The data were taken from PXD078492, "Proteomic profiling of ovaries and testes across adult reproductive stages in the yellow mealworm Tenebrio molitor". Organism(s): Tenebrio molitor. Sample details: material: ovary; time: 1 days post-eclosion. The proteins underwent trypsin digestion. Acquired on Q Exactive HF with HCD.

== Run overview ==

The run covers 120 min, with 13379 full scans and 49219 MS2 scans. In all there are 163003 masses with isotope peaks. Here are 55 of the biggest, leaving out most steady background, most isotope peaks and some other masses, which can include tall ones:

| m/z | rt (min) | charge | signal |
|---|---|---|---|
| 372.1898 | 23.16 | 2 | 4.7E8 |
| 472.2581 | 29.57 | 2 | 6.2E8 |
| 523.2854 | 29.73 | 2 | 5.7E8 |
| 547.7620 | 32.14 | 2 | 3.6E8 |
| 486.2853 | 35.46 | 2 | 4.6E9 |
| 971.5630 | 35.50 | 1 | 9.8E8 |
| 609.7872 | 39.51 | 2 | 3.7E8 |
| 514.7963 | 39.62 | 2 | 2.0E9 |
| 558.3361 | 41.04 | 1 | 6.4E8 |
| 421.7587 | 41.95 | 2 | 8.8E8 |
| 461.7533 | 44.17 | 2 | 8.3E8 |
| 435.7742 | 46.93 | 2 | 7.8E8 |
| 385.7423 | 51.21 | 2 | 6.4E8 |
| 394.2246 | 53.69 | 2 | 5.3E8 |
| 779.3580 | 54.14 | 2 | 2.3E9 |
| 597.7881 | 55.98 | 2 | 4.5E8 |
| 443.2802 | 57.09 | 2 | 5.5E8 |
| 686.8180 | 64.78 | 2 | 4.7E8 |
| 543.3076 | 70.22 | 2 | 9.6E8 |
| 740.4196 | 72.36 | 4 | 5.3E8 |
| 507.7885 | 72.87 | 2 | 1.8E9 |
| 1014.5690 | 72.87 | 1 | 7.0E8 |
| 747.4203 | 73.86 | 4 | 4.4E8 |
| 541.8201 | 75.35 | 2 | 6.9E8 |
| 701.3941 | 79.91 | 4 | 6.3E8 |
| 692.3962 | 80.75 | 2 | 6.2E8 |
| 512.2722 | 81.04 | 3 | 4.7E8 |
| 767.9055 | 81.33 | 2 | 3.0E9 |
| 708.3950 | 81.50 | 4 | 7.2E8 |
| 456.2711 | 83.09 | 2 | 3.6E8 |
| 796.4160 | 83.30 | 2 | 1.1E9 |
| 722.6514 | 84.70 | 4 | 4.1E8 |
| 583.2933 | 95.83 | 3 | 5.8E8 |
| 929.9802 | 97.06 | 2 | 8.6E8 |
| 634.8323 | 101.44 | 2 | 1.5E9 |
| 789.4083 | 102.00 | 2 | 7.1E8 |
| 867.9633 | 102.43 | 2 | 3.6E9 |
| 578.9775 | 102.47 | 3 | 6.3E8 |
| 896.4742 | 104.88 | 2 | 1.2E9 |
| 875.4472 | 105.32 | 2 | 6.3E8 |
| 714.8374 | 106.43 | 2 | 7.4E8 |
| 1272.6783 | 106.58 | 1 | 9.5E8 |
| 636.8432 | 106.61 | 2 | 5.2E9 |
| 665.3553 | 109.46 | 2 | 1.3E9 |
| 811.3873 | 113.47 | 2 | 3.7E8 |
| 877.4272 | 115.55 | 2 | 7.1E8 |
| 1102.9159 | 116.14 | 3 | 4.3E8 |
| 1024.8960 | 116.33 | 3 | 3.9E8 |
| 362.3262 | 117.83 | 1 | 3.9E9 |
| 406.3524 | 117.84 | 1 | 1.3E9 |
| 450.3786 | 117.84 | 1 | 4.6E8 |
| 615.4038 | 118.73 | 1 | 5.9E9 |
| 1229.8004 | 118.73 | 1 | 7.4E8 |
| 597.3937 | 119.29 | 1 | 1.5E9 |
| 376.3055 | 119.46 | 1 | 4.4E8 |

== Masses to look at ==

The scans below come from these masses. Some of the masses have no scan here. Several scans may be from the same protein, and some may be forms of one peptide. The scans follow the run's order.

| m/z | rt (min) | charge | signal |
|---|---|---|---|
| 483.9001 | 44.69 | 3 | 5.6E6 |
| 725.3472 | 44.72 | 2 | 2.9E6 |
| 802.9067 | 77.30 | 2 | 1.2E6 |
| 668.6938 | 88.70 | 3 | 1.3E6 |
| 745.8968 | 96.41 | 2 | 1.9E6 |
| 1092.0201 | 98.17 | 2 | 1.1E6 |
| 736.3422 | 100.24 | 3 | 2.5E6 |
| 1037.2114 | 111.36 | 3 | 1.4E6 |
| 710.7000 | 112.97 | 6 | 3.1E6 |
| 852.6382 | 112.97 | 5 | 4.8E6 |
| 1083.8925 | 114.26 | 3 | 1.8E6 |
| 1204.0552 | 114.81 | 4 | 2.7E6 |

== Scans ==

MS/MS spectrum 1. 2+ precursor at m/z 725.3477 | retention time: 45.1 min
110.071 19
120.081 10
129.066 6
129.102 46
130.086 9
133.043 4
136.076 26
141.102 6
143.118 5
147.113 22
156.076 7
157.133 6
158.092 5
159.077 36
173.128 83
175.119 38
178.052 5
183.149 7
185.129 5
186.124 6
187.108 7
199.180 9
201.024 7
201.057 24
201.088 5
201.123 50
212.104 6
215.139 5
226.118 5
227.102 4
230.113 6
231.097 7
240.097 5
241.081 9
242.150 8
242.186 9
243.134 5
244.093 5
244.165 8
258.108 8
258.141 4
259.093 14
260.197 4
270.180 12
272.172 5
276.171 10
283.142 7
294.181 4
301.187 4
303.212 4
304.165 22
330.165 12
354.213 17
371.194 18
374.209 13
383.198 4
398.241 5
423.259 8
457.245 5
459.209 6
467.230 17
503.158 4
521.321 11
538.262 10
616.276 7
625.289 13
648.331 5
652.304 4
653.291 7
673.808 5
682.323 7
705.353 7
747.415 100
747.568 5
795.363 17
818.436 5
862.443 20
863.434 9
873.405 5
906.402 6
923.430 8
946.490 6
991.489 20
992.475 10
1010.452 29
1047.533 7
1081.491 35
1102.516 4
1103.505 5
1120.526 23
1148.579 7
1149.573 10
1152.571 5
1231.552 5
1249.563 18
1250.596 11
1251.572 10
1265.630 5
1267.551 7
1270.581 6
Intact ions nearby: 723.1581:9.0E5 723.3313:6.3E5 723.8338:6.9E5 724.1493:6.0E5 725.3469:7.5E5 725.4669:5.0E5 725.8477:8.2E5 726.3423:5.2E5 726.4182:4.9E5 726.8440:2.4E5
Assignment: SLEEEDPEAFKR [99%]
Annotated peaks: 747.415 [y(6)+] | 173.128 [a(2)+] | 201.123 [b(2)+] | 175.119 [y(1)+] | 1120.526 [y(9)+] | 862.443 [y(7)+] | 991.489 [y(8)+] | 1249.563 [y(10)+] | 374.209 [y(6)++] | 625.289 [y(10)++] | 330.165 [b(3)+] | 521.321 [y(4)+] | 120.081 [Imm-F] | 616.276 [y(10)-H2O++] | 459.209 [b(4)+] | 158.092 [y(1)-NH3+] | 1103.505 [y(9)-NH3+] | 1231.552 [y(10)-H2O+] | 303.212 [y(2)+] | 1102.516 [y(9)-H2O+] | 503.158 [int(EEED)]

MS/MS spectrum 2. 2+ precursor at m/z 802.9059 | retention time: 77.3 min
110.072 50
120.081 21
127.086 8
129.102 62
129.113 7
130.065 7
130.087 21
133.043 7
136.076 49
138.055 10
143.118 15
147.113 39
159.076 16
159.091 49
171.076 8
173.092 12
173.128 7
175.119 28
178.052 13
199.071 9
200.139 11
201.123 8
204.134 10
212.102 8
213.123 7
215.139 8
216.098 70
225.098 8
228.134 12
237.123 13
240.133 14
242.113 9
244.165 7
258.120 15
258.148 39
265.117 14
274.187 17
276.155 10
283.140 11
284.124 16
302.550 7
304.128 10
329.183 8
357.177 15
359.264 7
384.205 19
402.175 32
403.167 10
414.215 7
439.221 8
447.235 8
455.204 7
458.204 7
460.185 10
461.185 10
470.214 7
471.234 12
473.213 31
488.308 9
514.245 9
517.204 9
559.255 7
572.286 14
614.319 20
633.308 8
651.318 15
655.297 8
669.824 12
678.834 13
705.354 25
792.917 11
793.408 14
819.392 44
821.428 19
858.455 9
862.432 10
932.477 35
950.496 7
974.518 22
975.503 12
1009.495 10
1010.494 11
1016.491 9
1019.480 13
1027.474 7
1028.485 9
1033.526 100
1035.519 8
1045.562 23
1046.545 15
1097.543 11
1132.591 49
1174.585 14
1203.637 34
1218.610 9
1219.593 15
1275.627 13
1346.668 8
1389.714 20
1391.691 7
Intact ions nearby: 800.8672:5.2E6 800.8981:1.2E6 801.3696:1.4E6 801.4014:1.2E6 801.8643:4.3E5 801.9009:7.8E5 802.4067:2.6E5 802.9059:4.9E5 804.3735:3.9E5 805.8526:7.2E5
Assignment: SQWAVTLNGSSAEVR [99%]
Annotated peaks: 1033.526 [y(10)+] | 216.098 [b(2)+] | 159.091 [Imm-W] | 1132.591 [y(11)+] | 819.392 [y(8)+] | 932.477 [y(9)+] | 1203.637 [y(12)+] | 402.175 [b(3)+] | 473.213 [b(4)+] | 175.119 [y(1)+] | 705.354 [y(7)+] | 1389.714 [y(13)+] | 274.187 [y(2)+] | 572.286 [b(5)+] | 199.071 [b(2)-NH3+] | 1016.491 [y(10)-NH3+] | 1028.485 [b(10)-NH3+ 13C] | 329.183 [int(TLN)] | 1027.474 [b(10)-NH3+] | 455.204 [b(4)-H2O+] | 129.113 [Imm-R]

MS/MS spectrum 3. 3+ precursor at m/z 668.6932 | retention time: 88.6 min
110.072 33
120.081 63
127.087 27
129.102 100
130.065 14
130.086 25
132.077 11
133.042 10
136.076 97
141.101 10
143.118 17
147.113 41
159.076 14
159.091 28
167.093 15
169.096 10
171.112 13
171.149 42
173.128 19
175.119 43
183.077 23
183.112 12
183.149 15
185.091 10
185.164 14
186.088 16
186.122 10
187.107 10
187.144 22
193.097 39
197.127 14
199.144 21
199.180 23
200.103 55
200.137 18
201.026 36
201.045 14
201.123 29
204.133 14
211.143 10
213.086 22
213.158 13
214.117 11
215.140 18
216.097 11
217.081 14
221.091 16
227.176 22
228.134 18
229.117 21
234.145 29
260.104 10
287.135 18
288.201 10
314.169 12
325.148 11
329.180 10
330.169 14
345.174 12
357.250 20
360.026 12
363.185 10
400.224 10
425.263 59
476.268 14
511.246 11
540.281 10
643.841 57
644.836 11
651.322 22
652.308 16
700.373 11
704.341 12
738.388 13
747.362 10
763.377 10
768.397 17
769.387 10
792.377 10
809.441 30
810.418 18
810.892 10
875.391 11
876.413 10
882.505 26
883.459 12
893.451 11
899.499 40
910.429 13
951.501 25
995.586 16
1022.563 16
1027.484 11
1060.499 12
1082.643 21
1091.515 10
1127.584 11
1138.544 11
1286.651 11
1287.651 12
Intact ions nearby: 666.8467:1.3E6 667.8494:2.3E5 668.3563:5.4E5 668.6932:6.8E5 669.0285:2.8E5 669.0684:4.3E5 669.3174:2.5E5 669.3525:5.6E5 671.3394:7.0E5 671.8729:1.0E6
Assignment: no reliable match

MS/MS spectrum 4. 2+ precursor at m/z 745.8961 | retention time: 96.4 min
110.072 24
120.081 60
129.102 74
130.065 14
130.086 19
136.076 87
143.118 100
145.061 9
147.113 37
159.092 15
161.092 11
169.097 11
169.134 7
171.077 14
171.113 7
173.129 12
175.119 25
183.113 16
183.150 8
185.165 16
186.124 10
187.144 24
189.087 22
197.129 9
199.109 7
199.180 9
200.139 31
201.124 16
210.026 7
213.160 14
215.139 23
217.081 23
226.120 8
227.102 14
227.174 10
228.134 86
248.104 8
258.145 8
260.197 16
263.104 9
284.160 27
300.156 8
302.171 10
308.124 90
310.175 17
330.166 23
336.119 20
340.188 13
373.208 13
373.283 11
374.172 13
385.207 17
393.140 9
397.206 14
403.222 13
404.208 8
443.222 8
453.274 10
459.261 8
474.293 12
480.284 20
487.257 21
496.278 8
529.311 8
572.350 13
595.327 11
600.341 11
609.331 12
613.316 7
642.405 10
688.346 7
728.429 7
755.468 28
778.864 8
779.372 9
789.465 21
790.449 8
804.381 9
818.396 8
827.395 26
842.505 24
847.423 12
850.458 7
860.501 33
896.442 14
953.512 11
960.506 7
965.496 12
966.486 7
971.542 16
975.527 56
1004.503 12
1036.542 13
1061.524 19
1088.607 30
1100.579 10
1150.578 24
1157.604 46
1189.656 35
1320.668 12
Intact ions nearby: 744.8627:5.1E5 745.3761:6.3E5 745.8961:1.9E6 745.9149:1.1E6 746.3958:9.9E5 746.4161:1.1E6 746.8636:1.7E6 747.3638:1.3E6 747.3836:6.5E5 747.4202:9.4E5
Assignment: (cam)-LGINADQIEGIYK [85%]
Annotated peaks: 143.118 [a(1)+] | 136.076 [Imm-Y] | 228.134 [b(2)+] | 129.102 [y(1)-H2O+] | 147.113 [y(1)+] | 200.139 [a(2)+] | 1150.578 [y(10)+] | 480.284 [y(4)+] | 130.086 [y(1)-NH3+] | 310.175 [y(2)+] | 1036.542 [y(9)+] | 965.496 [y(8)+] | 609.331 [y(5)+] | 1320.668 [y(12)+] | 300.156 [int(IEG)] | 171.113 [b(1)+] | 850.458 [y(7)+]

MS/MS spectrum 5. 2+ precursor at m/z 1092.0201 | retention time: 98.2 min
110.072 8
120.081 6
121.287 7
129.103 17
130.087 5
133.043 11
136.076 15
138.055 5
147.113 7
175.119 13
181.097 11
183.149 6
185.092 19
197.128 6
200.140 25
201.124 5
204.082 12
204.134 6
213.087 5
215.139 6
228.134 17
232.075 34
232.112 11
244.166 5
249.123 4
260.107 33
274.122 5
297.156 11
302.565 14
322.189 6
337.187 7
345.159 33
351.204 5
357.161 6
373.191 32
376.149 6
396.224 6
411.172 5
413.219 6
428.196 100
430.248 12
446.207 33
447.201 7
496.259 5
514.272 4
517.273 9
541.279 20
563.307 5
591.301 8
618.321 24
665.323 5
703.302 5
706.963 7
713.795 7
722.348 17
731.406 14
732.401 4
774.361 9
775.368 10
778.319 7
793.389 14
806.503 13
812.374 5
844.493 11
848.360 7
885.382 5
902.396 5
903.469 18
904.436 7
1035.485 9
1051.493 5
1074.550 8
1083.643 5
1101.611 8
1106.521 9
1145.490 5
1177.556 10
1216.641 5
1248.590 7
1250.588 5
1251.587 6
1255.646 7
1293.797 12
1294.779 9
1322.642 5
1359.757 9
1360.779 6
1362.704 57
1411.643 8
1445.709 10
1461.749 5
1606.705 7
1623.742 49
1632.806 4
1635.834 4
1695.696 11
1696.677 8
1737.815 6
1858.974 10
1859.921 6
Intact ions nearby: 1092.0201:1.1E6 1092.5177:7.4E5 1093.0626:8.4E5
Assignment: C(cam)ALTIPDYAAANQAGADQFGK selected as M+1 [99%]
Annotated peaks: 428.196 [b(4)-H2O+] | 1623.742 [y(16)+] | 232.075 [b(2)+] | 345.159 [b(3)+] | 446.207 [b(4)+] | 541.279 [b(5)-H2O+] | 129.103 [y(1)-H2O+] | 722.348 [y(7)+] | 136.076 [Imm-Y] | 793.389 [y(8)+] | 204.082 [a(2)+] | 133.043 [a(1)+] | 1177.556 [y(12)+] | 775.368 [y(8)-H2O+] | 1035.485 [y(10)+] | 1106.521 [y(11)+] | 1248.590 [y(13)+] | 1606.705 [y(16)-NH3+] | 147.113 [y(1)+] | 120.081 [Imm-F] | 204.134 [y(2)+] | 376.149 [int(PDY)] | 130.087 [y(1)-NH3+] | 665.323 [y(6)+] | 812.374 [y(16)++] | 351.204 [y(3)+]

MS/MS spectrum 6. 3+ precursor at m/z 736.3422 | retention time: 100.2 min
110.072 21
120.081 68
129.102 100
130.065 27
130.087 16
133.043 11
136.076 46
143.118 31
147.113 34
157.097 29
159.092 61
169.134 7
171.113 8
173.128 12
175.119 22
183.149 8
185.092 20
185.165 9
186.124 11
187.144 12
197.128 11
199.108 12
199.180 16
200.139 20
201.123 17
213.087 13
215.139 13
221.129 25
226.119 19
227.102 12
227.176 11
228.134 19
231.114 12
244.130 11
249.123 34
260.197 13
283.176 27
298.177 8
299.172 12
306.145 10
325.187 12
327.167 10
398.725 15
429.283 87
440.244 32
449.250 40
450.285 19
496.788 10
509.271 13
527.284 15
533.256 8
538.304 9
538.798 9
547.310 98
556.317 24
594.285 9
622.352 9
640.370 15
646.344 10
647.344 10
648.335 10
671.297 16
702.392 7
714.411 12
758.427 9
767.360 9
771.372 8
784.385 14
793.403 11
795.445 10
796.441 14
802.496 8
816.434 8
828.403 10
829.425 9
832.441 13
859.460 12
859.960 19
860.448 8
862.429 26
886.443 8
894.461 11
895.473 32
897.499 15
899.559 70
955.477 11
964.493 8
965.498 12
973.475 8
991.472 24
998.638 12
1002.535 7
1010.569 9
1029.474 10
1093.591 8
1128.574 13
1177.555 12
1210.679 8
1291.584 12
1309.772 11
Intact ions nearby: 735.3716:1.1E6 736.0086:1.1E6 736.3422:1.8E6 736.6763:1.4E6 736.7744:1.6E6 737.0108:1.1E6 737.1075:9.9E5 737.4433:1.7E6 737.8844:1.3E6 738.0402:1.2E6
Assignment: SPDGSLNLMNWEC(cam)C(cam)IPGKK selected as M+1 [99%]
Annotated peaks: 129.102 [y(1)-H2O+] | 429.283 [y(4)+] | 159.092 [Imm-W] | 147.113 [y(1)+] | 157.097 [a(2)+] | 283.176 [int(PGK)] | 862.429 [y(7)+] | 991.472 [y(8)+] | 185.092 [b(2)+] | 130.087 [y(1)-NH3+] | 671.297 [b(7)+] | 784.385 [b(8)+] | 1177.555 [y(9)+] | 1291.584 [y(10)+] | 133.043 [Imm-C(cam)] | 1029.474 [b(10)+] | 767.360 [b(8)-NH3+] | 702.392 [y(6)+]

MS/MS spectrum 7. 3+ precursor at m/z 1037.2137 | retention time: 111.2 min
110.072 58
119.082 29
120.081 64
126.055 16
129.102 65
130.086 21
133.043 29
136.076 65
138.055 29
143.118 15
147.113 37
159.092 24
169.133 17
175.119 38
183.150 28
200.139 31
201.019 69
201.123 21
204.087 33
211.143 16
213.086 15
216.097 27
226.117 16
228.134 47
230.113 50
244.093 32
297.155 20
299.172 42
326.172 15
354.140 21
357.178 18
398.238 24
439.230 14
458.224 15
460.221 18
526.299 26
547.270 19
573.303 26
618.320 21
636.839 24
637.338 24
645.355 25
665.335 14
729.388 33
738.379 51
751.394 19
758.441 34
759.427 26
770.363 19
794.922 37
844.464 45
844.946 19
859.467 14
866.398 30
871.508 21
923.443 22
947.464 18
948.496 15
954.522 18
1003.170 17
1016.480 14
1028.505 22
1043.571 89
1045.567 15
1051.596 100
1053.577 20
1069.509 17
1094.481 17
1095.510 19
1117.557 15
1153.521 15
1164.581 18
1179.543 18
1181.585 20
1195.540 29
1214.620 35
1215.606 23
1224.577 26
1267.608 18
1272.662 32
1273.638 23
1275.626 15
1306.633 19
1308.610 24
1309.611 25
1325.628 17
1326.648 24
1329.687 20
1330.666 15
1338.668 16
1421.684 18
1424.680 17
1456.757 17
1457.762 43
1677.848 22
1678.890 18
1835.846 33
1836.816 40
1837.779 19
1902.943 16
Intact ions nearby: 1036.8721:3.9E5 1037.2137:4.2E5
Assignment: DQLTPVKIENAEHLVLITEYNDLGNNR selected as M+1 [90%]
Annotated peaks: 136.076 [Imm-Y] | 110.072 [Imm-H] | 738.379 [b(13)++] | 844.464 [b(15)++] | 1457.762 [b(13)-H2O+] | 175.119 [y(1)+] | 794.922 [b(14)++] | 244.093 [b(2)+] | 1195.540 [y(10)+] | 216.097 [a(2)+] | 573.303 [y(5)+] | 1309.611 [y(11)+ 13C] | 1308.610 [y(11)+] | 1421.684 [y(12)+] | 357.178 [b(3)+] | 460.221 [y(4)+] | 1094.481 [y(9)+] | 1338.668 [b(12)+] | 458.224 [b(4)+]

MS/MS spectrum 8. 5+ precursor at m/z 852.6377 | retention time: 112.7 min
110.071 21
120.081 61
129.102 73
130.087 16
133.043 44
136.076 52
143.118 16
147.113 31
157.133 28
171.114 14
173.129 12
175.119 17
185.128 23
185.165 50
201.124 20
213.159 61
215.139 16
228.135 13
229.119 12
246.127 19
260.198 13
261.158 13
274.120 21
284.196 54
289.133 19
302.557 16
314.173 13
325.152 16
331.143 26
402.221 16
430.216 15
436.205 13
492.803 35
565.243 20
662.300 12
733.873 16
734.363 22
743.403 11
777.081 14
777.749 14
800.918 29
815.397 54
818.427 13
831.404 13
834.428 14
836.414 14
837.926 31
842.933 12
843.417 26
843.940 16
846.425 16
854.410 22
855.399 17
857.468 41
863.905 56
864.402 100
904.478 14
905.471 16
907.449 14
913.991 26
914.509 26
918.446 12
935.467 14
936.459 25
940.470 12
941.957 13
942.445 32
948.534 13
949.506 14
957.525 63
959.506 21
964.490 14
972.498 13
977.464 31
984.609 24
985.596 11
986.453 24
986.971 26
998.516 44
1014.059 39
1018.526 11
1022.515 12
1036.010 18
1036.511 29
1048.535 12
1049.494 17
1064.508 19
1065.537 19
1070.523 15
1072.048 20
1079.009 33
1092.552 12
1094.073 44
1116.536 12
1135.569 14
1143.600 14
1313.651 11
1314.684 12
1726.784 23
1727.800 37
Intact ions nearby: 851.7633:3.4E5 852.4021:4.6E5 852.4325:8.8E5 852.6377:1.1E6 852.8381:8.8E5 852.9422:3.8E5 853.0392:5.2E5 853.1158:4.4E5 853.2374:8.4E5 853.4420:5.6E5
Assignment: C(cam)KFEPPLFHPNVYPSGTVC(cam)LSLLDEEKDWRPAITIK selected as M+2 [98%]
Annotated peaks: 129.102 [y(1)-H2O+] | 957.525 [y(16)++] | 120.081 [Imm-F] | 815.397 [b(13)++] | 136.076 [Imm-Y] | 1094.073 [y(18)++] | 133.043 [a(1)+] | 857.468 [y(14)++] | 1014.059 [y(17)++] | 492.803 [y(8)++] | 147.113 [y(1)+] | 977.464 [b(17)-H2O++] | 1036.511 [b(18)++ 13C] | 800.918 [y(13)++] | 913.991 [y(15)++] | 984.609 [y(8)+] | 854.410 [b(7)-H2O+] | 274.120 [b(4)-H2O++] | 110.071 [Imm-H] | 565.243 [b(4)+] | 289.133 [b(2)+] | 1036.010 [b(18)++] | 855.399 [b(7)-NH3+] | 130.087 [y(1)-NH3+] | 733.873 [b(12)++] | 1143.600 [y(19)++] | 907.449 [b(15)++] | 260.198 [y(2)+] | 436.205 [b(3)+] | 948.534 [y(16)-H2O++] | 662.300 [b(5)+] | 1314.684 [y(23)++] | 743.403 [y(12)++]

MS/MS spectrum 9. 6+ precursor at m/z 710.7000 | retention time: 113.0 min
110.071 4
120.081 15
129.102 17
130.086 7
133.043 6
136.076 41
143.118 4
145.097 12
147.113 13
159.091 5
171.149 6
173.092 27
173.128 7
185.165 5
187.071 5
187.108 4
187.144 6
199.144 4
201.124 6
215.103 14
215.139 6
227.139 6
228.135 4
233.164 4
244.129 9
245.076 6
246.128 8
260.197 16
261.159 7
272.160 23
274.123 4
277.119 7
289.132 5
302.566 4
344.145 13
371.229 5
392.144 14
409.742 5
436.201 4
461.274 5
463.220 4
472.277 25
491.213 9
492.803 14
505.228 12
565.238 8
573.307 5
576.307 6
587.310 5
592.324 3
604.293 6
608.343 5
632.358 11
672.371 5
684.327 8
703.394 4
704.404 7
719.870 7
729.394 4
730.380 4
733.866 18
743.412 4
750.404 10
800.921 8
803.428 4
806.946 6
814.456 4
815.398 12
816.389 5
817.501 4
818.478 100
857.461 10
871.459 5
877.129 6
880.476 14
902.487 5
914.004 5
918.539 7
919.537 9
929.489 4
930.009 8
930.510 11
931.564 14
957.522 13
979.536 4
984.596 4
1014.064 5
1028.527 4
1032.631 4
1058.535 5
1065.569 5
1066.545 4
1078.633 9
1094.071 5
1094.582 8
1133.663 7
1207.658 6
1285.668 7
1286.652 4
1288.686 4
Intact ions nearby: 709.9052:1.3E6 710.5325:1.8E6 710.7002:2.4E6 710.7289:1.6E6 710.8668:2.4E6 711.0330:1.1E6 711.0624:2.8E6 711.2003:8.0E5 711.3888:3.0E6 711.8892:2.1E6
Assignment: C(cam)KFEPPLFHPNVYPSGTVC(cam)LSLLDEEKDWRPAITIK selected as M+2 [90%]
Annotated peaks: 136.076 [Imm-Y] | 733.866 [b(12)++] | 129.102 [y(1)-H2O+] | 260.197 [y(2)+] | 120.081 [Imm-F] | 492.803 [y(8)++] | 147.113 [y(1)+] | 957.522 [y(16)++] | 815.398 [b(13)++] | 857.461 [y(14)++] | 684.327 [b(11)++] | 800.921 [y(13)++] | 1094.582 [y(18)++ 13C] | 565.238 [b(4)+] | 130.086 [y(1)-NH3+] | 133.043 [a(1)+] | 1014.064 [y(17)++] | 159.091 [Imm-W] | 289.132 [b(2)+] | 914.004 [y(15)++] | 1094.071 [y(18)++] | 984.596 [y(8)+] | 743.412 [y(12)++] | 274.123 [b(4)-H2O++] | 436.201 [b(3)+] | 110.071 [Imm-H] | 592.324 [int(PPLFH)]

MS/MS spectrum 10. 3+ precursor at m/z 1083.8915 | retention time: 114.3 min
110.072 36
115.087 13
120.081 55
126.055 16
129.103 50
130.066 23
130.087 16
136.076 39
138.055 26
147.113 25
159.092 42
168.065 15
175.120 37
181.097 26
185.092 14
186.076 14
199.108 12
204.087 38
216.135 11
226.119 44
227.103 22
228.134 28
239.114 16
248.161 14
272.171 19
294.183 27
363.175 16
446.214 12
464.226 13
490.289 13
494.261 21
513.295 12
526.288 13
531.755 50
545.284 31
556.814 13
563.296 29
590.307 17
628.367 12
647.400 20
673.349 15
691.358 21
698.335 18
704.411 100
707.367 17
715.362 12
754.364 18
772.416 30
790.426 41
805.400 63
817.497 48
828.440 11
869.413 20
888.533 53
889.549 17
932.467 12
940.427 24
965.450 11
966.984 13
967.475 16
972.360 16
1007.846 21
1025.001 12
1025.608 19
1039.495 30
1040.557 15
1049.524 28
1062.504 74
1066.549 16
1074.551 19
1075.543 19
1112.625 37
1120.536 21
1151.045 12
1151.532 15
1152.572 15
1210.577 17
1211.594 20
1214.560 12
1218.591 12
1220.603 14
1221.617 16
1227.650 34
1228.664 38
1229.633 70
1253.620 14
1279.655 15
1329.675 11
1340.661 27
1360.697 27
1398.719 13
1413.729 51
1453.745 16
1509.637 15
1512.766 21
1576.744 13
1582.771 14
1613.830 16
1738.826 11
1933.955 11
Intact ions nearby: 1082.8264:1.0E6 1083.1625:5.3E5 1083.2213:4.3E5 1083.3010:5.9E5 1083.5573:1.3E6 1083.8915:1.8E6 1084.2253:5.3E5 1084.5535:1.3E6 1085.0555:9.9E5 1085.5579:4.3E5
Assignment: INPQHTVPTLVDGDFTVWDSHAIGPYLVR selected as M+2 [99%]
Annotated peaks: 704.411 [y(6)+] | 1229.633 [y(22)++] | 120.081 [Imm-F] | 888.533 [y(8)+] | 1413.729 [y(12)+] | 817.497 [y(7)+] | 159.092 [Imm-W] | 790.426 [b(7)+] | 136.076 [Imm-Y] | 1228.664 [y(11)+ 13C] | 175.120 [y(1)+] | 1112.625 [y(10)+] | 110.072 [Imm-H] | 1227.650 [y(11)+] | 772.416 [b(7)-H2O+] | 563.296 [int(PQHTV)] | 228.134 [b(2)+] | 1340.661 [b(25)-H2O++] | 691.358 [b(6)+] | 647.400 [y(5)+] | 1025.608 [y(9)+] | 590.307 [b(5)+] | 707.367 [y(12)++] | 1453.745 [y(26)-NH3++] | 1613.830 [y(14)+] | 673.349 [b(6)-H2O+] | 1220.603 [y(22)-H2O++] | 526.288 [int(PTLVD)] | 556.814 [y(10)++] | 464.226 [int(PQHT)] | 966.984 [y(17)++] | 513.295 [y(9)++] | 1329.675 [y(24)++]

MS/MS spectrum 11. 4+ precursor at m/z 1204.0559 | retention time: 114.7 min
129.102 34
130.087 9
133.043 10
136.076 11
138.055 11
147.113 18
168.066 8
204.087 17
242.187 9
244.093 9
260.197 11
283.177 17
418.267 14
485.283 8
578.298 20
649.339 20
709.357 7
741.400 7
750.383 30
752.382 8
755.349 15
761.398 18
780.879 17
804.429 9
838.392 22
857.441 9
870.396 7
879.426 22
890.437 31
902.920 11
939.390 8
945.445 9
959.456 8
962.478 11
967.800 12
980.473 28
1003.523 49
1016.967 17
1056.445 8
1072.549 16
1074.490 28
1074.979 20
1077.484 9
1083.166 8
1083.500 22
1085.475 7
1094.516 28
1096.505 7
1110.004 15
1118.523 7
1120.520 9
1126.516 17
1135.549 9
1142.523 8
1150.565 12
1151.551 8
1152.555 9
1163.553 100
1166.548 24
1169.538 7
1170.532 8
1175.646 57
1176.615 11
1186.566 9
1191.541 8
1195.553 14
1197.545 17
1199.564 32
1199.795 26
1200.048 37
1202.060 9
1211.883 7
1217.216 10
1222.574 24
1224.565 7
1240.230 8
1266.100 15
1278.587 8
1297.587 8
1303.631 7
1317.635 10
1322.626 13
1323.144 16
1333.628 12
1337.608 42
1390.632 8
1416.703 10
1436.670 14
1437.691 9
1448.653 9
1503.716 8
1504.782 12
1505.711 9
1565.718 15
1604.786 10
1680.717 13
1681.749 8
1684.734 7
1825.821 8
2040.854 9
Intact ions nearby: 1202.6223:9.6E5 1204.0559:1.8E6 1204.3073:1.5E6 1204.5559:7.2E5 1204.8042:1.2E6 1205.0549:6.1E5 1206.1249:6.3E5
Assignment: unidentified

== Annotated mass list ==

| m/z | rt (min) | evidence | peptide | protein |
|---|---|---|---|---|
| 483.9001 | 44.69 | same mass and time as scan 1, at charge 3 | SLEEEDPEAFKR | Large ribosomal subunit protein uL18 (A0A8J6HX62) |
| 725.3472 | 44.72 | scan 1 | SLEEEDPEAFKR | Large ribosomal subunit protein uL18 (A0A8J6HX62) |
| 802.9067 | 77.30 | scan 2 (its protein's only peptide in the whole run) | SQWAVTLNGSSAEVR | F-actin-capping protein subunit alpha (A0A8J6LD36) (rests on one peptide) |
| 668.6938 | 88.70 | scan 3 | no label | - |
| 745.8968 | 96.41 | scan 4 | (cam)-LGINADQIEGIYK | Large ribosomal subunit protein uL18 (A0A8J6HX62) |
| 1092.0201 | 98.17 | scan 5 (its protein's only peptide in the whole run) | C(cam)ALTIPDYAAANQAGADQFGK selected as M+1 | F-actin-capping protein subunit alpha (A0A8J6LD36) (rests on one peptide) |
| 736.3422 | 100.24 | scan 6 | SPDGSLNLMNWEC(cam)C(cam)IPGKK selected as M+1 | UBC core domain-containing protein (A0A8J6L737) |
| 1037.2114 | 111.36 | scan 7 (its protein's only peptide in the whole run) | DQLTPVKIENAEHLVLITEYNDLGNNR selected as M+1 | F-actin-capping protein subunit alpha (A0A8J6LD36) (rests on one peptide) |
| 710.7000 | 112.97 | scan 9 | C(cam)KFEPPLFHPNVYPSGTVC(cam)LSLLDEEKDWRPAITIK selected as M+2 | UBC core domain-containing protein (A0A8J6L737) |
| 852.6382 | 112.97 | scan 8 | C(cam)KFEPPLFHPNVYPSGTVC(cam)LSLLDEEKDWRPAITIK selected as M+2 | UBC core domain-containing protein (A0A8J6L737) |
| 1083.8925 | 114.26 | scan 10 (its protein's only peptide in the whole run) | INPQHTVPTLVDGDFTVWDSHAIGPYLVR selected as M+2 | F-actin-capping protein subunit alpha (A0A8J6LD36) (rests on one peptide) |
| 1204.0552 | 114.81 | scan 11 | no label | - |

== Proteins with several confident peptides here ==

- Scans 1 and 4: 2 peptides of Large ribosomal subunit protein uL18 (GEV33_000461, A0A8J6HX62). These scans cover residues 145-156 and 164-176 of its 235 residues.
- Scans 2, 5, 7 and 10: 4 peptides of F-actin-capping protein subunit alpha (GEV33_006573, A0A8J6LD36). These scans cover residues 111-137, 226-240, 382-410 and 523-543 of its 554 residues.
- Scans 6, 8 and 9: 2 peptides of UBC core domain-containing protein (GEV33_012664, A0A8J6L737). These scans cover residues 174-192 and 218-253 of its 303 residues.